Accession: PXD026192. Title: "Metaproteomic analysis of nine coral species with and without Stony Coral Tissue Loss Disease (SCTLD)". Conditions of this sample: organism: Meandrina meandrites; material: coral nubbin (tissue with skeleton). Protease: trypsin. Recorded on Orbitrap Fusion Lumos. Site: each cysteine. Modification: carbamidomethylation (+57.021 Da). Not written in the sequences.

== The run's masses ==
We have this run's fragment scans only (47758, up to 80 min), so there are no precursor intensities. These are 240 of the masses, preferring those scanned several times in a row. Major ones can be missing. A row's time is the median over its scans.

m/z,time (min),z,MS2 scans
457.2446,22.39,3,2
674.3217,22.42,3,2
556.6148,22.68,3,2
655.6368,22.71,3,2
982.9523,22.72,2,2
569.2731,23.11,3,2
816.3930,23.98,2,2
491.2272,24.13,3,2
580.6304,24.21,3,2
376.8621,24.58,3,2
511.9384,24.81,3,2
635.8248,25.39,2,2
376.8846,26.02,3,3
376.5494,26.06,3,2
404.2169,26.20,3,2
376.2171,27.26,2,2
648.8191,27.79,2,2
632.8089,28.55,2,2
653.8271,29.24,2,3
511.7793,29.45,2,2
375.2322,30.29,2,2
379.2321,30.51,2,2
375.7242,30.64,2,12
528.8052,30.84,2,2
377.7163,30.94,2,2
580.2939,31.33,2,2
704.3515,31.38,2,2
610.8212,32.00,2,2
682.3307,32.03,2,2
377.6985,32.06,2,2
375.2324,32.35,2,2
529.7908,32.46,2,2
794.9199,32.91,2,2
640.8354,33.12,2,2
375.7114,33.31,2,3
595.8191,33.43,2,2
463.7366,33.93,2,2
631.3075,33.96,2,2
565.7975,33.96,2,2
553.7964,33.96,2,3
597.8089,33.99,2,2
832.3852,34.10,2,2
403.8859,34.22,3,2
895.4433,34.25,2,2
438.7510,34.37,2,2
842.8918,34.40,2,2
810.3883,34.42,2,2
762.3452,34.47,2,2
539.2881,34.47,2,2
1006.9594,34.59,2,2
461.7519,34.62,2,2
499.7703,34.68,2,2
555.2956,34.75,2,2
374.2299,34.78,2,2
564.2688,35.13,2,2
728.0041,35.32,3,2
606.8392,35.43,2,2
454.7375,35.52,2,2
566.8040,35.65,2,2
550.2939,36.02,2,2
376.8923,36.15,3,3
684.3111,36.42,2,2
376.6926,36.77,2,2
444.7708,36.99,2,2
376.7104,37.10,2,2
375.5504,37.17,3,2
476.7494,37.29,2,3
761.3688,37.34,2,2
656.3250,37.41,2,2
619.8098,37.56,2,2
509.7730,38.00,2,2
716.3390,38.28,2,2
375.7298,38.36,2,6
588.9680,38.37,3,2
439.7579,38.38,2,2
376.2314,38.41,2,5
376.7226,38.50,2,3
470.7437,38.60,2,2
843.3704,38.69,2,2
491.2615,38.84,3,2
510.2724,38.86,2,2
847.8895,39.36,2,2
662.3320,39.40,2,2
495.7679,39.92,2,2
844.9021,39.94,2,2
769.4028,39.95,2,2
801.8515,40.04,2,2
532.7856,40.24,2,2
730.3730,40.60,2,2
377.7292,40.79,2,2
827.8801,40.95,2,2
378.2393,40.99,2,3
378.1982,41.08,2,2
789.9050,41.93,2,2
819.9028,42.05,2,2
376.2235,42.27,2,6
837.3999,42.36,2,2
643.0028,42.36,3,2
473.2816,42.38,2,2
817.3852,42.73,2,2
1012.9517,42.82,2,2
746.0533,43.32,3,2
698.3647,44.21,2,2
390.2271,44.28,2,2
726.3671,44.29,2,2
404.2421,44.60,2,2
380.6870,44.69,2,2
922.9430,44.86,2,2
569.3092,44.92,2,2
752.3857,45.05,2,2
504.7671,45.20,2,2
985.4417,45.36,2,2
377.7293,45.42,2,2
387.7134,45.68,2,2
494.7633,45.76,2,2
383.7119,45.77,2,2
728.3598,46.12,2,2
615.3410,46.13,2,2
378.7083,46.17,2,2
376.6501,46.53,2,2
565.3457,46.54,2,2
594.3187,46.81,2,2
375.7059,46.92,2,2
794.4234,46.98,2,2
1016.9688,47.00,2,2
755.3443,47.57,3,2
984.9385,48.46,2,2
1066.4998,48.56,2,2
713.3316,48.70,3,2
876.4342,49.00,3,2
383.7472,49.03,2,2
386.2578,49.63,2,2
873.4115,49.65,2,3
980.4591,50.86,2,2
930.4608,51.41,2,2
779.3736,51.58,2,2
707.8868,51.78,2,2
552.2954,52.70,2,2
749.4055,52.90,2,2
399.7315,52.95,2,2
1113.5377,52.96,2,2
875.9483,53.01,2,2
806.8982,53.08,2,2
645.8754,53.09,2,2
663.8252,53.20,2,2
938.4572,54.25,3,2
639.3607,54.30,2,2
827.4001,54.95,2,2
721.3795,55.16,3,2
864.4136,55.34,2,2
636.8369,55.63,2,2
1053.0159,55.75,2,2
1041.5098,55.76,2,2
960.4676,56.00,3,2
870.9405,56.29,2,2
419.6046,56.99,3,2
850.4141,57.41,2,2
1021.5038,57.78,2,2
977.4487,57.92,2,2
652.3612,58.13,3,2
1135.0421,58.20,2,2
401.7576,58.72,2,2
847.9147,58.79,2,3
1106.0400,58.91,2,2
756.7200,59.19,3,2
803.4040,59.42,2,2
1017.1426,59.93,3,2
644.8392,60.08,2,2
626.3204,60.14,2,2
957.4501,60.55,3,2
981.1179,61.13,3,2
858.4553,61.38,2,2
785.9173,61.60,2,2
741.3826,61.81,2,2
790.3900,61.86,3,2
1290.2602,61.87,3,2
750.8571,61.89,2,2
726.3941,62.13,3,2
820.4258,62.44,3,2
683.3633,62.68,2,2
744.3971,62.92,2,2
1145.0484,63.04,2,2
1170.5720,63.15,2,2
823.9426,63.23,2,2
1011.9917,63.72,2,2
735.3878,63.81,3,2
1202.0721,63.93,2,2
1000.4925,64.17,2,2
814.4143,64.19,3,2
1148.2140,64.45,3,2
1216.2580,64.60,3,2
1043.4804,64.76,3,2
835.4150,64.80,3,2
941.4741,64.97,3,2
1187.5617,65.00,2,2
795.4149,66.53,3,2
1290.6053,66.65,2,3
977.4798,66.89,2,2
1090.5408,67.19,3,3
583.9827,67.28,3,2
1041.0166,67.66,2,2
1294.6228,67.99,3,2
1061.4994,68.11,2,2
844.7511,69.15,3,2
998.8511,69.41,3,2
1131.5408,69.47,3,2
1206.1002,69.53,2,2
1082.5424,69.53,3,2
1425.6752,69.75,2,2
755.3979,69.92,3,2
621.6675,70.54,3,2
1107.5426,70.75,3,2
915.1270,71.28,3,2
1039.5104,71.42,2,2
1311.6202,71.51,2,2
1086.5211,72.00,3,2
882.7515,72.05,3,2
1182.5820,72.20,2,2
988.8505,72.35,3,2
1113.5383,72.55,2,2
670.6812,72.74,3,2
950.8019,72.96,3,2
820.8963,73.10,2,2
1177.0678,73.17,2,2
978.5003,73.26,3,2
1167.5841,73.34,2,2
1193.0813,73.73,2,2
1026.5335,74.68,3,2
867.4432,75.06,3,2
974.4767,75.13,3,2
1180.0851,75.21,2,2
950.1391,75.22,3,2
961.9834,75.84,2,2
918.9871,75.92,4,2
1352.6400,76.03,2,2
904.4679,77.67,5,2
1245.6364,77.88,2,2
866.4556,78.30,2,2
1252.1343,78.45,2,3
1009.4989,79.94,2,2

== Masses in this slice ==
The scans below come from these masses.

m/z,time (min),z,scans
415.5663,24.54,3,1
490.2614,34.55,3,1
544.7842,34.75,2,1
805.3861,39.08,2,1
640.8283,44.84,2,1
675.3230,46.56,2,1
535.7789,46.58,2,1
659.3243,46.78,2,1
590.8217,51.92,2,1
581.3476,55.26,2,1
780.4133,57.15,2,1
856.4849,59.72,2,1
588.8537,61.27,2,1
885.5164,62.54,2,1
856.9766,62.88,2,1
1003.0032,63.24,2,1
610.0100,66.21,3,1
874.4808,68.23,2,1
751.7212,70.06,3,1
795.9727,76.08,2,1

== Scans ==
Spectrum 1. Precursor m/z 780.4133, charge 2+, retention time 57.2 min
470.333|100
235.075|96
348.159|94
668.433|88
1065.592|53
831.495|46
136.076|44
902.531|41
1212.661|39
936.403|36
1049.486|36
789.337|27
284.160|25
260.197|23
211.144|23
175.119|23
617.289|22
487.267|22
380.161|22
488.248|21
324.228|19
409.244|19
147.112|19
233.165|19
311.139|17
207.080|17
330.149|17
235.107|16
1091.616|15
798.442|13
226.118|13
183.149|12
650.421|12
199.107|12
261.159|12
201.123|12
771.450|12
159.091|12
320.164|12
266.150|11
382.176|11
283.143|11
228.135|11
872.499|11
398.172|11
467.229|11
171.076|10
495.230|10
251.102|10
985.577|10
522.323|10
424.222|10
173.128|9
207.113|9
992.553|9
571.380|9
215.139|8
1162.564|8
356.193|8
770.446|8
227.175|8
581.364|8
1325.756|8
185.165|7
Call: M(+15.99)SLFYAYPTPLLK (0.99)
Matched peaks:
470.333|100 "y4"
235.075|96 "b2"
348.159|94 "b3"
668.433|88 "y6"
1065.592|53 "y9"
831.495|46 "y7"
136.076|44 "Y immonium"
902.531|41 "y8"
1212.661|39 "y10"
936.403|36 "none"
1049.486|36 "none"
789.337|27 "none"
284.160|25 "b3-CH4SO"
260.197|23 "y2"
211.144|23 "int. PL"
175.119|23 "none"
617.289|22 "none"
487.267|22 "none"
380.161|22 "none"
488.248|21 "none"
324.228|19 "int. PLL"
409.244|19 "int. PTPL"
147.112|19 "y1"
233.165|19 "int. LF-CO"
311.139|17 "int. FY"
207.080|17 "a2"
330.149|17 "b3-H2O"
235.107|16 "int. YA"
1091.616|15 "none"
798.442|13 "none"
226.118|13 "none"
183.149|12 "int. PL-CO"
650.421|12 "y6-H2O"
199.107|12 "int. PT"
261.159|12 "int. LF"
201.123|12 "int. SL"
771.450|12 "none"
159.091|12 "none"
320.164|12 "a3"
266.150|11 "none"
382.176|11 "int. FYA"
283.143|11 "int. FY-CO"
228.135|11 "none"
872.499|11 "none"
398.172|11 "int. YAY"
467.229|11 "a4"
171.076|10 "b2-CH4SO"
495.230|10 "b4"
251.102|10 "none"
985.577|10 "none"
522.323|10 "none"
424.222|10 "int. LFY"
173.128|9 "int. SL-CO"
207.113|9 "int. YA-CO"
992.553|9 "none"
571.380|9 "y5"
215.139|8 "none"
1162.564|8 "none"
356.193|8 "none"
770.446|8 "none"
227.175|8 "int. LL"
581.364|8 "none"
1325.756|8 "y11"
185.165|7 "none"

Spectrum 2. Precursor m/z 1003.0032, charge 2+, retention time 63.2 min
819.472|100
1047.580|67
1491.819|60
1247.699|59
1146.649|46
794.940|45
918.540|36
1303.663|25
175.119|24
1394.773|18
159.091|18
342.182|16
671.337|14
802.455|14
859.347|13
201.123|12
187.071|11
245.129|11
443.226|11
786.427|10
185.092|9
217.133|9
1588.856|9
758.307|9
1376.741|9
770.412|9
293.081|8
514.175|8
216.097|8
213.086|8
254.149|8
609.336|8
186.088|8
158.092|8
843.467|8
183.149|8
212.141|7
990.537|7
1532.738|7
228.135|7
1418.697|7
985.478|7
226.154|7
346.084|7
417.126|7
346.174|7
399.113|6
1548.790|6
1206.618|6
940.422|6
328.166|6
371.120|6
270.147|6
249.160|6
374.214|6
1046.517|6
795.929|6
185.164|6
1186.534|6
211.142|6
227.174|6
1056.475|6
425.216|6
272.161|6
Call: ADDDPPFTVEVPLGTIYR (0.99)
Matched peaks:
819.472|100 "y7"
1047.580|67 "y9"
1491.819|60 "y13"
1247.699|59 "y11"
1146.649|46 "y10"
794.940|45 "y14(2+)"
918.540|36 "y8"
1303.663|25 "none"
175.119|24 "y1"
1394.773|18 "y12"
159.091|18 "none"
342.182|16 "int. PPF"
671.337|14 "int. PPFTVE"
802.455|14 "none"
859.347|13 "b8"
201.123|12 "int. TV"
187.071|11 "b2"
245.129|11 "int. PF"
443.226|11 "int. PPFT"
786.427|10 "y14-NH3(2+)"
185.092|9 "int. DP-CO"
217.133|9 "int. PF-CO"
1588.856|9 "none"
758.307|9 "b7"
1376.741|9 "none"
770.412|9 "none"
293.081|8 "none"
514.175|8 "b5"
216.097|8 "none"
213.086|8 "int. DP"
254.149|8 "int. LGT-H2O"
609.336|8 "y5"
186.088|8 "none"
158.092|8 "y1-NH3"
843.467|8 "none"
183.149|8 "int. PL-CO"
212.141|7 "none"
990.537|7 "none"
1532.738|7 "none"
228.135|7 "none"
1418.697|7 "none"
985.478|7 "none"
226.154|7 "none"
346.084|7 "none"
417.126|7 "b4"
346.174|7 "int. PFT"
399.113|6 "b4-H2O"
1548.790|6 "none"
1206.618|6 "none"
940.422|6 "none"
328.166|6 "int. PFT-H2O"
371.120|6 "none"
270.147|6 "none"
249.160|6 "none"
374.214|6 "none"
1046.517|6 "none"
795.929|6 "none"
185.164|6 "none"
1186.534|6 "b11"
211.142|6 "int. PL"
227.174|6 "none"
1056.475|6 "none"
425.216|6 "none"
272.161|6 "int. LGT"

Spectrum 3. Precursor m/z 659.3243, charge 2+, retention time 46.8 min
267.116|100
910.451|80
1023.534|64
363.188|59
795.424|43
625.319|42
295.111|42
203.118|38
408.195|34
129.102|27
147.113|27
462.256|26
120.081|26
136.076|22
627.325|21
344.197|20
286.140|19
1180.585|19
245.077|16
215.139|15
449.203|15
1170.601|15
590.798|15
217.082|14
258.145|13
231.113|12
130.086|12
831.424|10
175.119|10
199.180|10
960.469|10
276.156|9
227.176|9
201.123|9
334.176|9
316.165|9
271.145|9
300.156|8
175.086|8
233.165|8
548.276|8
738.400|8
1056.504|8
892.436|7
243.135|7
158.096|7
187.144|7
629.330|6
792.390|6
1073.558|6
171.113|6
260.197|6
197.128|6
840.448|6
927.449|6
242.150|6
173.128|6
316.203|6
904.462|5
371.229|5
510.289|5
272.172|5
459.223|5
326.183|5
Call: M(+15.99)FLDGIYVSEK (0.99)
Matched peaks:
267.116|100 "a2"
910.451|80 "y8"
1023.534|64 "y9"
363.188|59 "y3"
795.424|43 "y7"
625.319|42 "y5"
295.111|42 "b2"
203.118|38 "none"
408.195|34 "b3"
129.102|27 "y1-H2O"
147.113|27 "y1"
462.256|26 "y4"
120.081|26 "F immonium"
136.076|22 "Y immonium"
627.325|21 "parent-CH4SO(2+)"
344.197|20 "b3-CH4SO"
286.140|19 "int. LDG"
1180.585|19 "none"
245.077|16 "none"
215.139|15 "none"
449.203|15 "int. DGIY"
1170.601|15 "y10"
590.798|15 "none"
217.082|14 "int. SE"
258.145|13 "y2-H2O"
231.113|12 "b2-CH4SO"
130.086|12 "y1-NH3"
831.424|10 "none"
175.119|10 "none"
199.180|10 "none"
960.469|10 "none"
276.156|9 "y2"
227.176|9 "none"
201.123|9 "none"
334.176|9 "int. GIY"
316.165|9 "none"
271.145|9 "none"
300.156|8 "none"
175.086|8 "none"
233.165|8 "none"
548.276|8 "none"
738.400|8 "y6"
1056.504|8 "none"
892.436|7 "y8-H2O"
243.135|7 "none"
158.096|7 "none"
187.144|7 "none"
629.330|6 "b6-CH4SO"
792.390|6 "b7-CH4SO"
1073.558|6 "none"
171.113|6 "int. GI"
260.197|6 "none"
197.128|6 "none"
840.448|6 "none"
927.449|6 "none"
242.150|6 "none"
173.128|6 "none"
316.203|6 "none"
904.462|5 "none"
371.229|5 "none"
510.289|5 "none"
272.172|5 "none"
459.223|5 "b4-CH4SO"
326.183|5 "none"

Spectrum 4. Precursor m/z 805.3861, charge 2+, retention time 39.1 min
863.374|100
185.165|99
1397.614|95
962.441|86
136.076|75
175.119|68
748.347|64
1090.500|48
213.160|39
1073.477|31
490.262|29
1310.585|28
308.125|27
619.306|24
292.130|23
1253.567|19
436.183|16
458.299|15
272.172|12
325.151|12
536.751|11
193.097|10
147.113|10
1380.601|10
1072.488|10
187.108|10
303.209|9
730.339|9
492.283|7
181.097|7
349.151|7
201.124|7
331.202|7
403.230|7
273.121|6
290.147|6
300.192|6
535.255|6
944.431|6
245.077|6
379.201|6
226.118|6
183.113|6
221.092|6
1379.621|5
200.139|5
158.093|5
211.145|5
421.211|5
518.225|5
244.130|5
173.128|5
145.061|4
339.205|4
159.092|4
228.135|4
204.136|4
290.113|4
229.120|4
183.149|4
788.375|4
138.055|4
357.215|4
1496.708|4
Call: LVSGYQVDEESLDR (0.99)
Matched peaks:
863.374|100 "y7"
185.165|99 "a2"
1397.614|95 "y12"
962.441|86 "y8"
136.076|75 "Y immonium"
175.119|68 "y1"
748.347|64 "y6"
1090.500|48 "y9"
213.160|39 "b2"
1073.477|31 "y9-NH3"
490.262|29 "y4"
1310.585|28 "y11"
308.125|27 "int. SGY"
619.306|24 "y5"
292.130|23 "int. YQ"
1253.567|19 "y10"
436.183|16 "int. SGYQ"
458.299|15 "none"
272.172|12 "none"
325.151|12 "none"
536.751|11 "y9-H2O(2+)"
193.097|10 "int. GY-CO"
147.113|10 "none"
1380.601|10 "y12-NH3"
1072.488|10 "y9-H2O"
187.108|10 "int. VS"
303.209|9 "none"
730.339|9 "y6-H2O"
492.283|7 "none"
181.097|7 "none"
349.151|7 "int. GYQ"
201.124|7 "int. SL"
331.202|7 "none"
403.230|7 "y3"
273.121|6 "y2-NH3"
290.147|6 "y2"
300.192|6 "b3"
535.255|6 "none"
944.431|6 "y8-H2O"
245.077|6 "int. DE"
379.201|6 "none"
226.118|6 "int. VSG-H2O"
183.113|6 "int. SL-H2O"
221.092|6 "int. GY"
1379.621|5 "y12-H2O"
200.139|5 "int. QV-CO"
158.093|5 "y1-NH3"
211.145|5 "none"
421.211|5 "none"
518.225|5 "none"
244.130|5 "int. VSG"
173.128|5 "int. SL-CO"
145.061|4 "int. SG"
339.205|4 "b4-H2O"
159.092|4 "none"
228.135|4 "int. QV"
204.136|4 "none"
290.113|4 "int. SGY-H2O"
229.120|4 "int. LD"
183.149|4 "none"
788.375|4 "none"
138.055|4 "none"
357.215|4 "b4"
1496.708|4 "none"

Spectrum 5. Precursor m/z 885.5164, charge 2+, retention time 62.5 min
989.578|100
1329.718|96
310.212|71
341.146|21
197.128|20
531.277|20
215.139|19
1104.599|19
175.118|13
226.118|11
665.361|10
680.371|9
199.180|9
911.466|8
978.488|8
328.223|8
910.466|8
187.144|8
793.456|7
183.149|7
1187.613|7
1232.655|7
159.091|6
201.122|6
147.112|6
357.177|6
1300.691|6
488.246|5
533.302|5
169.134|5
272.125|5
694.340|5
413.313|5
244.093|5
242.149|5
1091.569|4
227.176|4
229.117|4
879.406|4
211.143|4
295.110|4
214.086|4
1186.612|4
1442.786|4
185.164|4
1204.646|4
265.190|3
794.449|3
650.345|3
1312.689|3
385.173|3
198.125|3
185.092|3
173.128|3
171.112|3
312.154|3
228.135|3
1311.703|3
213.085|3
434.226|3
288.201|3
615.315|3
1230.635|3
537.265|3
Call: LTIIPQDPVLFSGTLR (0.99)
Matched peaks:
989.578|100 "y9"
1329.718|96 "y12"
310.212|71 "b3-H2O"
341.146|21 "int. PQD"
197.128|20 "b2-H2O"
531.277|20 "none"
215.139|19 "b2"
1104.599|19 "y10"
175.118|13 "y1"
226.118|11 "int. PQ"
665.361|10 "y12(2+)"
680.371|9 "y6"
199.180|9 "int. II-CO"
911.466|8 "none"
978.488|8 "none"
328.223|8 "b3"
910.466|8 "none"
187.144|8 "a2"
793.456|7 "y7"
183.149|7 "int. IP-CO"
1187.613|7 "none"
1232.655|7 "y11"
159.091|6 "none"
201.122|6 "none"
147.112|6 "none"
357.177|6 "none"
1300.691|6 "none"
488.246|5 "none"
533.302|5 "y5"
169.134|5 "none"
272.125|5 "none"
694.340|5 "none"
413.313|5 "none"
244.093|5 "int. QD"
242.149|5 "none"
1091.569|4 "none"
227.176|4 "int. II"
229.117|4 "none"
879.406|4 "none"
211.143|4 "int. IP"
295.110|4 "none"
214.086|4 "none"
1186.612|4 "none"
1442.786|4 "y13"
185.164|4 "none"
1204.646|4 "none"
265.190|3 "none"
794.449|3 "none"
650.345|3 "int. PQDPVL"
1312.689|3 "y12-NH3"
385.173|3 "none"
198.125|3 "int. PQ-CO"
185.092|3 "int. DP-CO"
173.128|3 "none"
171.112|3 "none"
312.154|3 "int. DPV"
228.135|3 "none"
1311.703|3 "y12-H2O"
213.085|3 "int. DP"
434.226|3 "none"
288.201|3 "y2"
615.315|3 "none"
1230.635|3 "none"
537.265|3 "int. PQDPV"

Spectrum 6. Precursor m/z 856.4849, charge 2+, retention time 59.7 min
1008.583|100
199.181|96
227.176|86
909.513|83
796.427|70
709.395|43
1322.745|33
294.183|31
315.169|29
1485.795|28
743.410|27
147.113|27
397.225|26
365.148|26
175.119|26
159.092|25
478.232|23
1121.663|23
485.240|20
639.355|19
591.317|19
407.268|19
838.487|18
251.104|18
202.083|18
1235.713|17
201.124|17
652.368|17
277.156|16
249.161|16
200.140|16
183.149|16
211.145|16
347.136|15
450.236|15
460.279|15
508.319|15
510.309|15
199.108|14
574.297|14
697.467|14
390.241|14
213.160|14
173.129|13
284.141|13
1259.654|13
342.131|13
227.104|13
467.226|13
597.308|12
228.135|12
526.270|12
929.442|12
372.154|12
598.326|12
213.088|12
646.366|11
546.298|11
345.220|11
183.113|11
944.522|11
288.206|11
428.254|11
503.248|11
Call: ILYSNIVLSGGSTLFK (0.99)
Matched peaks:
1008.583|100 "y10"
199.181|96 "a2"
227.176|86 "b2"
909.513|83 "y9"
796.427|70 "y8"
709.395|43 "y7"
1322.745|33 "y13"
294.183|31 "y2"
315.169|29 "int. SNI"
1485.795|28 "y14"
743.410|27 "y14(2+)"
147.113|27 "y1"
397.225|26 "none"
365.148|26 "int. YSN"
175.119|26 "none"
159.092|25 "none"
478.232|23 "int. LYSN"
1121.663|23 "y11"
485.240|20 "none"
639.355|19 "none"
591.317|19 "b5"
407.268|19 "y3"
838.487|18 "none"
251.104|18 "int. YS"
202.083|18 "int. SN"
1235.713|17 "y12"
201.124|17 "int. LS"
652.368|17 "y6"
277.156|16 "y2-NH3"
249.161|16 "none"
200.140|16 "int. NI-CO"
183.149|16 "none"
211.145|16 "none"
347.136|15 "int. YSN-H2O"
450.236|15 "none"
460.279|15 "none"
508.319|15 "y4"
510.309|15 "none"
199.108|14 "none"
574.297|14 "b5-NH3"
697.467|14 "none"
390.241|14 "b3"
213.160|14 "int. IV"
173.129|13 "int. LS-CO"
284.141|13 "none"
1259.654|13 "none"
342.131|13 "none"
227.104|13 "none"
467.226|13 "none"
597.308|12 "none"
228.135|12 "int. NI"
526.270|12 "none"
929.442|12 "none"
372.154|12 "none"
598.326|12 "none"
213.088|12 "none"
646.366|11 "none"
546.298|11 "none"
345.220|11 "none"
183.113|11 "int. LS-H2O"
944.522|11 "none"
288.206|11 "none"
428.254|11 "none"
503.248|11 "none"

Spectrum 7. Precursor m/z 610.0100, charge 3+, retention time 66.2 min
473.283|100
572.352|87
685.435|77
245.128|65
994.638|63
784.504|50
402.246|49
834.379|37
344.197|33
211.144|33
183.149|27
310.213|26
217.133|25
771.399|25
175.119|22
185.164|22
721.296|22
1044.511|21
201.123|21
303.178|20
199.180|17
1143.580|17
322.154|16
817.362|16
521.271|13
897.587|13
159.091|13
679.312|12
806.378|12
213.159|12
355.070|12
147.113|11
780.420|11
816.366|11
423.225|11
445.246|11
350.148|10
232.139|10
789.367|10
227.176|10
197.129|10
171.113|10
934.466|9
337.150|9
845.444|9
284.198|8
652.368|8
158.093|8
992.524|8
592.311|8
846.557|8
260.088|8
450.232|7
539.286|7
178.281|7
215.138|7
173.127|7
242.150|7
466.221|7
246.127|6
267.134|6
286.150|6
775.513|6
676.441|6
Call: WYEGQGIPVVIIAVAGR (0.80); WYEGQGIPVIVIAVAGR (0.15)
Matched peaks (best match):
473.283|100 "y5"
572.352|87 "none"
685.435|77 "none"
245.128|65 "none"
994.638|63 "y10"
784.504|50 "none"
402.246|49 "y4"
834.379|37 "b7"
344.197|33 "none"
211.144|33 "none"
183.149|27 "none"
310.213|26 "int. IPV"
217.133|25 "none"
771.399|25 "none"
175.119|22 "y1"
185.164|22 "none"
721.296|22 "b6"
1044.511|21 "none"
201.123|21 "none"
303.178|20 "y3"
199.180|17 "none"
1143.580|17 "none"
322.154|16 "a2"
817.362|16 "none"
521.271|13 "none"
897.587|13 "y9"
159.091|13 "W immonium"
679.312|12 "none"
806.378|12 "a7"
213.159|12 "none"
355.070|12 "none"
147.113|11 "none"
780.420|11 "none"
816.366|11 "b7-H2O"
423.225|11 "none"
445.246|11 "none"
350.148|10 "b2"
232.139|10 "y2"
789.367|10 "none"
227.176|10 "none"
197.129|10 "none"
171.113|10 "none"
934.466|9 "none"
337.150|9 "none"
845.444|9 "none"
284.198|8 "int. IAV"
652.368|8 "none"
158.093|8 "y1-NH3"
992.524|8 "none"
592.311|8 "none"
846.557|8 "none"
260.088|8 "none"
450.232|7 "none"
539.286|7 "none"
178.281|7 "none"
215.138|7 "none"
173.127|7 "none"
242.150|7 "int. AVA"
466.221|7 "none"
246.127|6 "none"
267.134|6 "none"
286.150|6 "y3-NH3"
775.513|6 "none"
676.441|6 "none"

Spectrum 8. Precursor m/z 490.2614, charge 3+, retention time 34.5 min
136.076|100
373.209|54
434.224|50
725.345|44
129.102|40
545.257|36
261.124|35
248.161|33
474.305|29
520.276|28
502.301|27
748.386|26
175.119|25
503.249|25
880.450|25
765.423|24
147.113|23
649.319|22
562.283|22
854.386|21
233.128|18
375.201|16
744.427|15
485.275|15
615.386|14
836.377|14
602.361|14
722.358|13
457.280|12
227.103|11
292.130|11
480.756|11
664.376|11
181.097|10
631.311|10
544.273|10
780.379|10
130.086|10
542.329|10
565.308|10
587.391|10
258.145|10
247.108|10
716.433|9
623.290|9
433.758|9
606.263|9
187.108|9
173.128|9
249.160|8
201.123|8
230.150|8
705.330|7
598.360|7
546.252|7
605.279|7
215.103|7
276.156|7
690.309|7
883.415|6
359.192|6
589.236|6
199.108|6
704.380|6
Call: KLPYIEYQGETK (0.99)
Matched peaks:
136.076|100 "Y immonium"
373.209|54 "none"
434.224|50 "y4"
725.345|44 "y6"
129.102|40 "y1-H2O"
545.257|36 "y5-NH3"
261.124|35 "int. PY"
248.161|33 "y2"
474.305|29 "a4"
520.276|28 "none"
502.301|27 "b4"
748.386|26 "none"
175.119|25 "none"
503.249|25 "int. PYIE"
880.450|25 "none"
765.423|24 "none"
147.113|23 "y1"
649.319|22 "none"
562.283|22 "y5"
854.386|21 "y7"
233.128|18 "int. PY-CO"
375.201|16 "none"
744.427|15 "b6"
485.275|15 "b4-NH3"
615.386|14 "b5"
836.377|14 "y7-H2O"
602.361|14 "none"
722.358|13 "none"
457.280|12 "none"
227.103|11 "none"
292.130|11 "int. YQ"
480.756|11 "none"
664.376|11 "none"
181.097|10 "none"
631.311|10 "none"
544.273|10 "y5-H2O"
780.379|10 "none"
130.086|10 "y1-NH3"
542.329|10 "none"
565.308|10 "none"
587.391|10 "a5"
258.145|10 "none"
247.108|10 "none"
716.433|9 "a6"
623.290|9 "none"
433.758|9 "none"
606.263|9 "none"
187.108|9 "none"
173.128|9 "none"
249.160|8 "none"
201.123|8 "none"
230.150|8 "y2-H2O"
705.330|7 "none"
598.360|7 "b5-NH3"
546.252|7 "none"
605.279|7 "none"
215.103|7 "none"
276.156|7 "none"
690.309|7 "none"
883.415|6 "none"
359.192|6 "y3-H2O"
589.236|6 "none"
199.108|6 "none"
704.380|6 "none"

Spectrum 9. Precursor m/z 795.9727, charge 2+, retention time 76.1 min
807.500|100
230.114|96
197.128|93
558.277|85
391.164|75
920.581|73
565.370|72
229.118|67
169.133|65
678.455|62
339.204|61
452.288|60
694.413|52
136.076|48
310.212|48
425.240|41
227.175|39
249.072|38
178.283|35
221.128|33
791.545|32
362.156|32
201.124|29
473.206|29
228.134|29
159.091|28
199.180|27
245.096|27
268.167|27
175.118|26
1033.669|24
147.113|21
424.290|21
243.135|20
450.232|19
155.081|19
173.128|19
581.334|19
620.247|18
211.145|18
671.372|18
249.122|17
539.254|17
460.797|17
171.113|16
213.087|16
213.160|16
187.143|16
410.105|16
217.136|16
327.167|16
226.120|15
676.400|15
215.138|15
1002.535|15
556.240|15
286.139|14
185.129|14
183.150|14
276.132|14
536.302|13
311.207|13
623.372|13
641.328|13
Call: ILEPGLAILLPVIDD (0.99)
Matched peaks:
807.500|100 "b8"
230.114|96 "none"
197.128|93 "none"
558.277|85 "y5"
391.164|75 "none"
920.581|73 "b9"
565.370|72 "int. PGLAIL"
229.118|67 "none"
169.133|65 "none"
678.455|62 "none"
339.204|61 "int. PGLA"
452.288|60 "int. PGLAI"
694.413|52 "b7"
136.076|48 "none"
310.212|48 "int. LPV"
425.240|41 "int. PVID"
227.175|39 "b2"
249.072|38 "y2"
178.283|35 "none"
221.128|33 "none"
791.545|32 "none"
362.156|32 "y3"
201.124|29 "none"
473.206|29 "none"
228.134|29 "none"
159.091|28 "none"
199.180|27 "a2"
245.096|27 "none"
268.167|27 "int. PGL"
175.118|26 "none"
1033.669|24 "b10"
147.113|21 "none"
424.290|21 "none"
243.135|20 "none"
450.232|19 "none"
155.081|19 "none"
173.128|19 "none"
581.334|19 "none"
620.247|18 "none"
211.145|18 "none"
671.372|18 "none"
249.122|17 "none"
539.254|17 "none"
460.797|17 "none"
171.113|16 "none"
213.087|16 "none"
213.160|16 "none"
187.143|16 "none"
410.105|16 "none"
217.136|16 "none"
327.167|16 "none"
226.120|15 "none"
676.400|15 "b7-H2O"
215.138|15 "none"
1002.535|15 "none"
556.240|15 "none"
286.139|14 "none"
185.129|14 "none"
183.150|14 "none"
276.132|14 "none"
536.302|13 "none"
311.207|13 "none"
623.372|13 "b6"
641.328|13 "none"

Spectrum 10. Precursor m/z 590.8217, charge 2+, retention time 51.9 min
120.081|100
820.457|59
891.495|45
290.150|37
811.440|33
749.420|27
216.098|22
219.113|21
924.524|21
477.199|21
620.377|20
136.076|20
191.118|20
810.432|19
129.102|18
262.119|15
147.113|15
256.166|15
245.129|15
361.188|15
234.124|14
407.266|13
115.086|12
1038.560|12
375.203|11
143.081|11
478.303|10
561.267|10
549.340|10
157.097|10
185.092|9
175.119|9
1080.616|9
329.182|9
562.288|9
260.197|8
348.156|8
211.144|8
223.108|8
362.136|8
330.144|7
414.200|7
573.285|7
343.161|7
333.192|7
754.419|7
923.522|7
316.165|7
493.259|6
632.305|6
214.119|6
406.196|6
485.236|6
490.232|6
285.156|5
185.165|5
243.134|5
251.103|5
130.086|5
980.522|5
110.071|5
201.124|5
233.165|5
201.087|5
Call: no reliable match

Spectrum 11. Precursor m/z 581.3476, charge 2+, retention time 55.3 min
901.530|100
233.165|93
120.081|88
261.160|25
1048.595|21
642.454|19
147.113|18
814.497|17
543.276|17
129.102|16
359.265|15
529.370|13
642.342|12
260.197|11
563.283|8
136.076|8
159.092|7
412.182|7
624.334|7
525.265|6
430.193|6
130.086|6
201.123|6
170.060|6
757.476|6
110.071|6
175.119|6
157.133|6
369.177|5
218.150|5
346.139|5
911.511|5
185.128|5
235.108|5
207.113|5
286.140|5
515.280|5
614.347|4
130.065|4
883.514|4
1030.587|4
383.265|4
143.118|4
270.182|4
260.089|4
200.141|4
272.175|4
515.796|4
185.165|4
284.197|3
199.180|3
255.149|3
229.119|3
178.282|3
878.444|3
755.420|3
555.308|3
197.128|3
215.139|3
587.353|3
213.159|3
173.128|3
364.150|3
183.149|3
Call: LFSGDLGLVLK (0.99)
Matched peaks:
901.530|100 "y9"
233.165|93 "a2"
120.081|88 "F immonium"
261.160|25 "b2"
1048.595|21 "y10"
642.454|19 "y6"
147.113|18 "y1"
814.497|17 "y8"
543.276|17 "none"
129.102|16 "y1-H2O"
359.265|15 "y3"
529.370|13 "y5"
642.342|12 "none"
260.197|11 "y2"
563.283|8 "none"
136.076|8 "none"
159.092|7 "none"
412.182|7 "none"
624.334|7 "none"
525.265|6 "none"
430.193|6 "none"
130.086|6 "y1-NH3"
201.123|6 "int. DL-CO"
170.060|6 "none"
757.476|6 "y7"
110.071|6 "none"
175.119|6 "none"
157.133|6 "none"
369.177|5 "none"
218.150|5 "none"
346.139|5 "none"
911.511|5 "none"
185.128|5 "none"
235.108|5 "int. FS"
207.113|5 "int. FS-CO"
286.140|5 "int. GDL"
515.280|5 "none"
614.347|4 "none"
130.065|4 "none"
883.514|4 "y9-H2O"
1030.587|4 "y10-H2O"
383.265|4 "int. LGLV"
143.118|4 "none"
270.182|4 "int. GLV"
260.089|4 "int. SGD"
200.141|4 "none"
272.175|4 "none"
515.796|4 "y10-H2O(2+)"
185.165|4 "int. LV-CO"
284.197|3 "int. LGL"
199.180|3 "none"
255.149|3 "none"
229.119|3 "int. DL"
178.282|3 "none"
878.444|3 "none"
755.420|3 "none"
555.308|3 "none"
197.128|3 "none"
215.139|3 "none"
587.353|3 "none"
213.159|3 "int. LV"
173.128|3 "none"
364.150|3 "none"
183.149|3 "none"

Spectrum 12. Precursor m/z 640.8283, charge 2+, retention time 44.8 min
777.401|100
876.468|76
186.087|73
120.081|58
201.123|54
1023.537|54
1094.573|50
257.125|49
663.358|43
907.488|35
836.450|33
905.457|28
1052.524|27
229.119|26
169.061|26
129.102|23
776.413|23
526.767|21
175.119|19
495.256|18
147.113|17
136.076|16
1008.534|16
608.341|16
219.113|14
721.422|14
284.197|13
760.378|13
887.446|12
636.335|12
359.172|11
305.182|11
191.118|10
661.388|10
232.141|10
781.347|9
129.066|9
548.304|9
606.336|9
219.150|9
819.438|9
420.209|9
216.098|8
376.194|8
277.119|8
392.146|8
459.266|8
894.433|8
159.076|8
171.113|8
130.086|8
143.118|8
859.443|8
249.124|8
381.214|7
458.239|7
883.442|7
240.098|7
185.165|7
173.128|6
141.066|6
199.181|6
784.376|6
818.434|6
Call: ASNTADLLNSFK (0.99)
Matched peaks:
777.401|100 "none"
876.468|76 "none"
186.087|73 "none"
120.081|58 "F immonium"
201.123|54 "none"
1023.537|54 "none"
1094.573|50 "none"
257.125|49 "none"
663.358|43 "none"
907.488|35 "y8"
836.450|33 "y7"
905.457|28 "none"
1052.524|27 "none"
229.119|26 "none"
169.061|26 "none"
129.102|23 "y1-H2O"
776.413|23 "none"
526.767|21 "none"
175.119|19 "none"
495.256|18 "y4"
147.113|17 "y1"
136.076|16 "none"
1008.534|16 "y9"
608.341|16 "y5"
219.113|14 "none"
721.422|14 "y6"
284.197|13 "none"
760.378|13 "none"
887.446|12 "none"
636.335|12 "none"
359.172|11 "none"
305.182|11 "none"
191.118|10 "none"
661.388|10 "none"
232.141|10 "none"
781.347|9 "none"
129.066|9 "none"
548.304|9 "none"
606.336|9 "none"
219.150|9 "none"
819.438|9 "none"
420.209|9 "none"
216.098|8 "none"
376.194|8 "none"
277.119|8 "none"
392.146|8 "none"
459.266|8 "none"
894.433|8 "none"
159.076|8 "b2"
171.113|8 "none"
130.086|8 "y1-NH3"
143.118|8 "none"
859.443|8 "none"
249.124|8 "none"
381.214|7 "y3"
458.239|7 "none"
883.442|7 "none"
240.098|7 "none"
185.165|7 "none"
173.128|6 "none"
141.066|6 "b2-H2O"
199.181|6 "none"
784.376|6 "none"
818.434|6 "y7-H2O"
Likely co-fragmented peptide: GQAFVNGFNLGR (2+, m/z 640.33): y1 175.119, b2 186.087, y2 232.141, b3 257.125, y4 459.266, y5 606.336, y6 663.358, y7 777.401, y8 876.468, y9 1023.537, y10 1094.573

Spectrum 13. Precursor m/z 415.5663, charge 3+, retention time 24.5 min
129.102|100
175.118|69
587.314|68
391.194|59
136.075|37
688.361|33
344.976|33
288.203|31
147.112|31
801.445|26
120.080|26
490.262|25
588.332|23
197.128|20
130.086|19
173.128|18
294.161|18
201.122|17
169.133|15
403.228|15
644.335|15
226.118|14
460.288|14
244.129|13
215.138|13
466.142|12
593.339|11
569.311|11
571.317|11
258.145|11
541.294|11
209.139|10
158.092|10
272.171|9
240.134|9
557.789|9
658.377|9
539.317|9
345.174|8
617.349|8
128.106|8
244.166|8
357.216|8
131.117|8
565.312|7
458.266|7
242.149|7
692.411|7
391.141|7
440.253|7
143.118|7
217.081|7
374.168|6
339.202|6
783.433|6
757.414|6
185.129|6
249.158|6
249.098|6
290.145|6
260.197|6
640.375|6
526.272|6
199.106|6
Call: VTDKLTPVTDR (0.99)
Matched peaks:
129.102|100 "none"
175.118|69 "y1"
587.314|68 "y5"
391.194|59 "y3"
136.075|37 "none"
688.361|33 "y6"
344.976|33 "none"
288.203|31 "none"
147.112|31 "none"
801.445|26 "y7"
120.080|26 "none"
490.262|25 "y4"
588.332|23 "none"
197.128|20 "none"
130.086|19 "none"
173.128|18 "a2"
294.161|18 "y5(2+)"
201.122|17 "b2"
169.133|15 "none"
403.228|15 "none"
644.335|15 "none"
226.118|14 "none"
460.288|14 "none"
244.129|13 "none"
215.138|13 "none"
466.142|12 "none"
593.339|11 "none"
569.311|11 "none"
571.317|11 "none"
258.145|11 "none"
541.294|11 "none"
209.139|10 "none"
158.092|10 "y1-NH3"
272.171|9 "none"
240.134|9 "none"
557.789|9 "none"
658.377|9 "b6"
539.317|9 "b5-H2O"
345.174|8 "int. TDK"
617.349|8 "none"
128.106|8 "none"
244.166|8 "none"
357.216|8 "none"
131.117|8 "none"
565.312|7 "none"
458.266|7 "none"
242.149|7 "none"
692.411|7 "none"
391.141|7 "none"
440.253|7 "none"
143.118|7 "none"
217.081|7 "none"
374.168|6 "y3-NH3"
339.202|6 "none"
783.433|6 "y7-H2O"
757.414|6 "none"
185.129|6 "none"
249.158|6 "none"
249.098|6 "none"
290.145|6 "y2"
260.197|6 "none"
640.375|6 "none"
526.272|6 "none"
199.106|6 "none"

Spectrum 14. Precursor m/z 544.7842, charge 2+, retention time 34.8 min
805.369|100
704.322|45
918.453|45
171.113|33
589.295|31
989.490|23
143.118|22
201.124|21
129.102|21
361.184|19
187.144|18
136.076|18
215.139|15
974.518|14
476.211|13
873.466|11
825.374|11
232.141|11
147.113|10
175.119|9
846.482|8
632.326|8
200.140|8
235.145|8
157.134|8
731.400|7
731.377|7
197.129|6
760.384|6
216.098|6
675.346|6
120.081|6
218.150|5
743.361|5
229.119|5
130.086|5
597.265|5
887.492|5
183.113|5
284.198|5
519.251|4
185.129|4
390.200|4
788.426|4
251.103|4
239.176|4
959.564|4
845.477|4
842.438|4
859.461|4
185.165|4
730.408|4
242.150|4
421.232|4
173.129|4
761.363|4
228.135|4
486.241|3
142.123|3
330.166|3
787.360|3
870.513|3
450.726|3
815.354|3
Call: VAITDIDEGR (0.99)
Matched peaks:
805.369|100 "y7"
704.322|45 "y6"
918.453|45 "y8"
171.113|33 "b2"
589.295|31 "y5"
989.490|23 "y9"
143.118|22 "a2"
201.124|21 "int. DI-CO"
129.102|21 "none"
361.184|19 "y3"
187.144|18 "int. IT-CO"
136.076|18 "none"
215.139|15 "int. IT"
974.518|14 "none"
476.211|13 "y4"
873.466|11 "none"
825.374|11 "none"
232.141|11 "y2"
147.113|10 "none"
175.119|9 "y1"
846.482|8 "none"
632.326|8 "none"
200.140|8 "none"
235.145|8 "none"
157.134|8 "int. AI-CO"
731.400|7 "none"
731.377|7 "none"
197.129|6 "int. IT-H2O"
760.384|6 "none"
216.098|6 "none"
675.346|6 "none"
120.081|6 "none"
218.150|5 "none"
743.361|5 "none"
229.119|5 "int. DI"
130.086|5 "none"
597.265|5 "none"
887.492|5 "none"
183.113|5 "none"
284.198|5 "b3"
519.251|4 "none"
185.129|4 "int. AI"
390.200|4 "none"
788.426|4 "none"
251.103|4 "none"
239.176|4 "none"
959.564|4 "none"
845.477|4 "none"
842.438|4 "none"
859.461|4 "none"
185.165|4 "none"
730.408|4 "none"
242.150|4 "none"
421.232|4 "none"
173.129|4 "none"
761.363|4 "none"
228.135|4 "none"
486.241|3 "y9-H2O(2+)"
142.123|3 "none"
330.166|3 "int. ITD"
787.360|3 "y7-H2O"
870.513|3 "none"
450.726|3 "y8-H2O(2+)"
815.354|3 "none"

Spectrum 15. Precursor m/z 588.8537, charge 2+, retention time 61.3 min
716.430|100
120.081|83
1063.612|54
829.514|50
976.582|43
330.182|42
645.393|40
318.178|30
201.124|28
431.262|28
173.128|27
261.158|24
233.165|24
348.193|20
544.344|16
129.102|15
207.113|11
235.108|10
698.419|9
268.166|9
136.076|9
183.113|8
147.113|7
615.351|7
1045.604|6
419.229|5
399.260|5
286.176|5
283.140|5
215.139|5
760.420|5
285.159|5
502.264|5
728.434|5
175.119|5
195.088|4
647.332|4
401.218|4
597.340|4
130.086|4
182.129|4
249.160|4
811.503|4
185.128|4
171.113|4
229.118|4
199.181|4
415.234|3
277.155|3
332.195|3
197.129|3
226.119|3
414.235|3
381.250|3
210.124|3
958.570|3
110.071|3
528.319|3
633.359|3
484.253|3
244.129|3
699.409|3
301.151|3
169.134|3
Call: ISFLALDAAKK (0.99)
Matched peaks:
716.430|100 "y7"
120.081|83 "F immonium"
1063.612|54 "y10"
829.514|50 "y8"
976.582|43 "y9"
330.182|42 "b3-H2O"
645.393|40 "b6"
318.178|30 "none"
201.124|28 "b2"
431.262|28 "none"
173.128|27 "a2"
261.158|24 "int. FL"
233.165|24 "int. FL-CO"
348.193|20 "b3"
544.344|16 "none"
129.102|15 "y1-H2O"
207.113|11 "int. SF-CO"
235.108|10 "int. SF"
698.419|9 "y7-H2O"
268.166|9 "none"
136.076|9 "none"
183.113|8 "b2-H2O"
147.113|7 "y1"
615.351|7 "none"
1045.604|6 "y10-H2O"
419.229|5 "int. SFLA"
399.260|5 "none"
286.176|5 "none"
283.140|5 "none"
215.139|5 "none"
760.420|5 "b7"
285.159|5 "none"
502.264|5 "none"
728.434|5 "none"
175.119|5 "none"
195.088|4 "none"
647.332|4 "none"
401.218|4 "none"
597.340|4 "none"
130.086|4 "y1-NH3"
182.129|4 "none"
249.160|4 "none"
811.503|4 "y8-H2O"
185.128|4 "int. LA"
171.113|4 "none"
229.118|4 "int. LD"
199.181|4 "none"
415.234|3 "none"
277.155|3 "none"
332.195|3 "int. FLA"
197.129|3 "none"
226.119|3 "none"
414.235|3 "none"
381.250|3 "none"
210.124|3 "none"
958.570|3 "y9-H2O"
110.071|3 "none"
528.319|3 "none"
633.359|3 "none"
484.253|3 "none"
244.129|3 "none"
699.409|3 "y7-NH3"
301.151|3 "none"
169.134|3 "none"

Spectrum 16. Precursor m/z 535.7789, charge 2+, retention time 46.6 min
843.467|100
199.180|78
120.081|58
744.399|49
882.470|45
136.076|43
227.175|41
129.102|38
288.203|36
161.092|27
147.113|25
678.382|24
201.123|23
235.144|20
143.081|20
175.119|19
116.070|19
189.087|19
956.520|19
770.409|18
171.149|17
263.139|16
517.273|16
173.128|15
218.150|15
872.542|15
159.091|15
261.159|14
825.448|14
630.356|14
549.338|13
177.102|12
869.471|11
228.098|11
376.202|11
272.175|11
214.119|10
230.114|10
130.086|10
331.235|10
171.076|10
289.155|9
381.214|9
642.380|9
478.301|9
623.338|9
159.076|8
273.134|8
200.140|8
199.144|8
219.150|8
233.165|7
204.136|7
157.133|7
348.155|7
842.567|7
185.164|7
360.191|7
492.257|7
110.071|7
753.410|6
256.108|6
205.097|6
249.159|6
Call: STGFEAFLAK (0.99)
Matched peaks:
843.467|100 "none"
199.180|78 "none"
120.081|58 "F immonium"
744.399|49 "none"
882.470|45 "y8"
136.076|43 "none"
227.175|41 "none"
129.102|38 "y1-H2O"
288.203|36 "none"
161.092|27 "a2"
147.113|25 "y1"
678.382|24 "y6"
201.123|23 "y2-NH3"
235.144|20 "none"
143.081|20 "none"
175.119|19 "none"
116.070|19 "none"
189.087|19 "b2"
956.520|19 "none"
770.409|18 "none"
171.149|17 "none"
263.139|16 "none"
517.273|16 "none"
173.128|15 "none"
218.150|15 "y2"
872.542|15 "none"
159.091|15 "none"
261.159|14 "none"
825.448|14 "y7"
630.356|14 "none"
549.338|13 "y5"
177.102|12 "none"
869.471|11 "none"
228.098|11 "b3-H2O"
376.202|11 "none"
272.175|11 "none"
214.119|10 "none"
230.114|10 "none"
130.086|10 "y1-NH3"
331.235|10 "y3"
171.076|10 "b2-H2O"
289.155|9 "none"
381.214|9 "none"
642.380|9 "none"
478.301|9 "y4"
623.338|9 "none"
159.076|8 "none"
273.134|8 "none"
200.140|8 "y2-H2O"
199.144|8 "none"
219.150|8 "none"
233.165|7 "none"
204.136|7 "none"
157.133|7 "none"
348.155|7 "int. FEA"
842.567|7 "none"
185.164|7 "none"
360.191|7 "none"
492.257|7 "none"
110.071|7 "none"
753.410|6 "none"
256.108|6 "none"
205.097|6 "none"
249.159|6 "none"

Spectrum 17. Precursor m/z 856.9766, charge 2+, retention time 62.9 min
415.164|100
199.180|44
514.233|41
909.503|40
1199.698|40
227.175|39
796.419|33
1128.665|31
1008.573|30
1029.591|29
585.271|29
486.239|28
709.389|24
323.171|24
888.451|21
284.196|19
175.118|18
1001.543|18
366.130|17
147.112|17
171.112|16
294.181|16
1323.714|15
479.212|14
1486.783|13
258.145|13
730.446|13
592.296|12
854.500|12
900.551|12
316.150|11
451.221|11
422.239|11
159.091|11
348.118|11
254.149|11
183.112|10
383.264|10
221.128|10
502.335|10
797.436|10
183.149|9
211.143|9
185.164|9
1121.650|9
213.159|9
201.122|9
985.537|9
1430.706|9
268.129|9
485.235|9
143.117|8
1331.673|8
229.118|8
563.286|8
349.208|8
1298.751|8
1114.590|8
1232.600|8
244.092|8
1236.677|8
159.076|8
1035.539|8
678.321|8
Against scan 6, this peptide measures about 0.98 Da heavier. The peaks in common include that scan's b2, y1, y2, y7, y8, y9, y10 and y11. Shifted by that mass: scan 6's b5 to 592.296, y12 to 1236.677, y13 to 1323.714, y14 to 1486.783.
Call: ILYSN(+0.98)IVLSGGSTLFK (0.99)
Matched peaks:
415.164|100 "none"
199.180|44 "a2"
514.233|41 "none"
909.503|40 "y9"
1199.698|40 "none"
227.175|39 "b2"
796.419|33 "y8"
1128.665|31 "none"
1008.573|30 "y10"
1029.591|29 "none"
585.271|29 "none"
486.239|28 "none"
709.389|24 "y7"
323.171|24 "none"
888.451|21 "none"
284.196|19 "none"
175.118|18 "none"
1001.543|18 "none"
366.130|17 "int. YSN(+0.98)"
147.112|17 "y1"
171.112|16 "none"
294.181|16 "y2"
1323.714|15 "y13"
479.212|14 "int. LYSN(+0.98)"
1486.783|13 "y14"
258.145|13 "int. LSG"
730.446|13 "none"
592.296|12 "b5"
854.500|12 "none"
900.551|12 "none"
316.150|11 "int. SN(+0.98)I"
451.221|11 "none"
422.239|11 "none"
159.091|11 "none"
348.118|11 "int. YSN(+0.98)-H2O"
254.149|11 "none"
183.112|10 "none"
383.264|10 "none"
221.128|10 "none"
502.335|10 "none"
797.436|10 "none"
183.149|9 "none"
211.143|9 "none"
185.164|9 "none"
1121.650|9 "y11"
213.159|9 "none"
201.122|9 "none"
985.537|9 "none"
1430.706|9 "none"
268.129|9 "none"
485.235|9 "none"
143.117|8 "none"
1331.673|8 "none"
229.118|8 "none"
563.286|8 "none"
349.208|8 "none"
1298.751|8 "none"
1114.590|8 "none"
1232.600|8 "none"
244.092|8 "none"
1236.677|8 "y12"
159.076|8 "none"
1035.539|8 "none"
678.321|8 "none"

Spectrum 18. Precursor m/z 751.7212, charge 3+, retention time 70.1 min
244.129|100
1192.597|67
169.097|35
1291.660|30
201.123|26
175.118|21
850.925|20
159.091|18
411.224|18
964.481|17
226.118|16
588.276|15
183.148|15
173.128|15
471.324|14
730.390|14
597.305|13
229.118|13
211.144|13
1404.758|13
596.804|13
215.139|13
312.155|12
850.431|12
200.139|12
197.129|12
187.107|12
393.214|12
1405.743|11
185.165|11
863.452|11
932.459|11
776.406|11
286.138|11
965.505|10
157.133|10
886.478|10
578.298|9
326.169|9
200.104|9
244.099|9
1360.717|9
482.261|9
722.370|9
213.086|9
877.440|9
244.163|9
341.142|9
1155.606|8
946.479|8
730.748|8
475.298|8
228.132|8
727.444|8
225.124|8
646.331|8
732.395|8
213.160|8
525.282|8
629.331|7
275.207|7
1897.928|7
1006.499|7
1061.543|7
Call: FLRPDFTSLDVLGFGSSGIPAG (0.90)
Matched peaks:
244.129|100 "y3"
1192.597|67 "b10"
169.097|35 "none"
1291.660|30 "b11"
201.123|26 "none"
175.118|21 "none"
850.925|20 "none"
159.091|18 "none"
411.224|18 "none"
964.481|17 "b8"
226.118|16 "y3-H2O"
588.276|15 "b10-NH3(2+)"
183.148|15 "none"
173.128|15 "none"
471.324|14 "none"
730.390|14 "none"
597.305|13 "b10(2+) isotope"
229.118|13 "none"
211.144|13 "none"
1404.758|13 "b12"
596.804|13 "b10(2+)"
215.139|13 "none"
312.155|12 "none"
850.431|12 "none"
200.139|12 "none"
197.129|12 "none"
187.107|12 "none"
393.214|12 "none"
1405.743|11 "none"
185.165|11 "none"
863.452|11 "none"
932.459|11 "none"
776.406|11 "b6"
286.138|11 "none"
965.505|10 "none"
157.133|10 "none"
886.478|10 "none"
578.298|9 "none"
326.169|9 "none"
200.104|9 "none"
244.099|9 "none"
1360.717|9 "none"
482.261|9 "none"
722.370|9 "b13-H2O(2+)"
213.086|9 "none"
877.440|9 "b7"
244.163|9 "none"
341.142|9 "none"
1155.606|8 "none"
946.479|8 "b8-H2O"
730.748|8 "none"
475.298|8 "none"
228.132|8 "none"
727.444|8 "none"
225.124|8 "none"
646.331|8 "b11(2+)"
732.395|8 "none"
213.160|8 "none"
525.282|8 "none"
629.331|7 "b5"
275.207|7 "none"
1897.928|7 "none"
1006.499|7 "none"
1061.543|7 "y12"

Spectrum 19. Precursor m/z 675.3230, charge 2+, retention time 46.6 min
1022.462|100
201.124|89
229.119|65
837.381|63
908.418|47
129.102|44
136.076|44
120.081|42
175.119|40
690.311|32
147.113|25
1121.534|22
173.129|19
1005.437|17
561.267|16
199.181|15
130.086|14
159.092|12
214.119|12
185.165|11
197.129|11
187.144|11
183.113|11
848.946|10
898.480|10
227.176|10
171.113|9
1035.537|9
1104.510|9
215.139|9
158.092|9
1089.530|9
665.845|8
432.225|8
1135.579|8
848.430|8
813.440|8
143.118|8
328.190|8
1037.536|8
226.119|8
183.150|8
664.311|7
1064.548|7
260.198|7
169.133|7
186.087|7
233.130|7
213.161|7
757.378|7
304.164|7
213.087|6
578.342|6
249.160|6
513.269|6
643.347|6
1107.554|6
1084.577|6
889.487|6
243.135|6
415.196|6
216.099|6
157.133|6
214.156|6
Call: DLVNAFEEQER (0.99)
Matched peaks:
1022.462|100 "y8"
201.124|89 "a2"
229.119|65 "b2"
837.381|63 "y6"
908.418|47 "y7"
129.102|44 "none"
136.076|44 "none"
120.081|42 "F immonium"
175.119|40 "y1"
690.311|32 "y5"
147.113|25 "none"
1121.534|22 "y9"
173.129|19 "none"
1005.437|17 "y8-NH3"
561.267|16 "y4"
199.181|15 "none"
130.086|14 "none"
159.092|12 "none"
214.119|12 "int. VN"
185.165|11 "int. LV-CO"
197.129|11 "none"
187.144|11 "none"
183.113|11 "none"
848.946|10 "none"
898.480|10 "none"
227.176|10 "none"
171.113|9 "none"
1035.537|9 "none"
1104.510|9 "y9-NH3"
215.139|9 "none"
158.092|9 "y1-NH3"
1089.530|9 "none"
665.845|8 "none"
432.225|8 "y3"
1135.579|8 "none"
848.430|8 "none"
813.440|8 "none"
143.118|8 "none"
328.190|8 "b3"
1037.536|8 "none"
226.119|8 "none"
183.150|8 "none"
664.311|7 "none"
1064.548|7 "none"
260.198|7 "none"
169.133|7 "none"
186.087|7 "int. NA"
233.130|7 "none"
213.161|7 "int. LV"
757.378|7 "none"
304.164|7 "y2"
213.087|6 "none"
578.342|6 "none"
249.160|6 "none"
513.269|6 "b5"
643.347|6 "none"
1107.554|6 "none"
1084.577|6 "none"
889.487|6 "none"
243.135|6 "none"
415.196|6 "y3-NH3"
216.099|6 "none"
157.133|6 "none"
214.156|6 "none"

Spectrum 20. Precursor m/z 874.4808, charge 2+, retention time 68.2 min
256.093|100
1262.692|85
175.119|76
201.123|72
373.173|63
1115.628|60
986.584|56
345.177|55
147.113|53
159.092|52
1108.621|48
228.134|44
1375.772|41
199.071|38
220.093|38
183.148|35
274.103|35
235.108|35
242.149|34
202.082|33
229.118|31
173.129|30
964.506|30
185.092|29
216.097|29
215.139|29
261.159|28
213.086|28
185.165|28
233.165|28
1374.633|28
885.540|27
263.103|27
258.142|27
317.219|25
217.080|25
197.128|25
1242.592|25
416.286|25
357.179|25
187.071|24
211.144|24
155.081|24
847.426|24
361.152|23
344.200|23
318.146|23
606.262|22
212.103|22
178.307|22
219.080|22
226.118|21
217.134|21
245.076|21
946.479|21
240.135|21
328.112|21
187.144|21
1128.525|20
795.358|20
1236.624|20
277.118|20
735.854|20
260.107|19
Call: N(+0.98)TGVLFETDILQVGIK (0.95)
Matched peaks:
256.093|100 "b3-H2O"
1262.692|85 "y11"
175.119|76 "none"
201.123|72 "none"
373.173|63 "b4"
1115.628|60 "y10"
986.584|56 "y9"
345.177|55 "a4"
147.113|53 "y1"
159.092|52 "none"
1108.621|48 "none"
228.134|44 "none"
1375.772|41 "y12"
199.071|38 "b2-H2O"
220.093|38 "none"
183.148|35 "none"
274.103|35 "b3"
235.108|35 "none"
242.149|34 "none"
202.082|33 "none"
229.118|31 "none"
173.129|30 "none"
964.506|30 "none"
185.092|29 "none"
216.097|29 "none"
215.139|29 "none"
261.159|28 "none"
213.086|28 "none"
185.165|28 "none"
233.165|28 "none"
1374.633|28 "none"
885.540|27 "y8"
263.103|27 "none"
258.142|27 "int. TGV"
317.219|25 "y3"
217.080|25 "b2"
197.128|25 "none"
1242.592|25 "none"
416.286|25 "y4"
357.179|25 "none"
187.071|24 "none"
211.144|24 "none"
155.081|24 "none"
847.426|24 "none"
361.152|23 "none"
344.200|23 "none"
318.146|23 "none"
606.262|22 "none"
212.103|22 "none"
178.307|22 "none"
219.080|22 "none"
226.118|21 "none"
217.134|21 "none"
245.076|21 "none"
946.479|21 "none"
240.135|21 "int. TGV-H2O"
328.112|21 "none"
187.144|21 "none"
1128.525|20 "none"
795.358|20 "none"
1236.624|20 "none"
277.118|20 "none"
735.854|20 "none"
260.107|19 "none"

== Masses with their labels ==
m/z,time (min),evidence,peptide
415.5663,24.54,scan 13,VTDKLTPVTDR
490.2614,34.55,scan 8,KLPYIEYQGETK
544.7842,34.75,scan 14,VAITDIDEGR
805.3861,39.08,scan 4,LVSGYQVDEESLDR
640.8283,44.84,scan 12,ASNTADLLNSFK
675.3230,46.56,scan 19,DLVNAFEEQER
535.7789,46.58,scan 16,STGFEAFLAK
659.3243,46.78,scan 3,M(+15.99)FLDGIYVSEK
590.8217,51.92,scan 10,not assigned
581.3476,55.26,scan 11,LFSGDLGLVLK
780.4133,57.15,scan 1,M(+15.99)SLFYAYPTPLLK
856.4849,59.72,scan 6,ILYSNIVLSGGSTLFK
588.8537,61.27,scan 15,ISFLALDAAKK
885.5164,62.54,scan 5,LTIIPQDPVLFSGTLR
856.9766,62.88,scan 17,ILYSN(+0.98)IVLSGGSTLFK
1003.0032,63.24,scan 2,ADDDPPFTVEVPLGTIYR
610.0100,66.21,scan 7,WYEGQGIPVVIIAVAGR (uncertain)
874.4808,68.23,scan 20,N(+0.98)TGVLFETDILQVGIK
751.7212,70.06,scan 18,FLRPDFTSLDVLGFGSSGIPAG
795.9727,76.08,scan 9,ILEPGLAILLPVIDD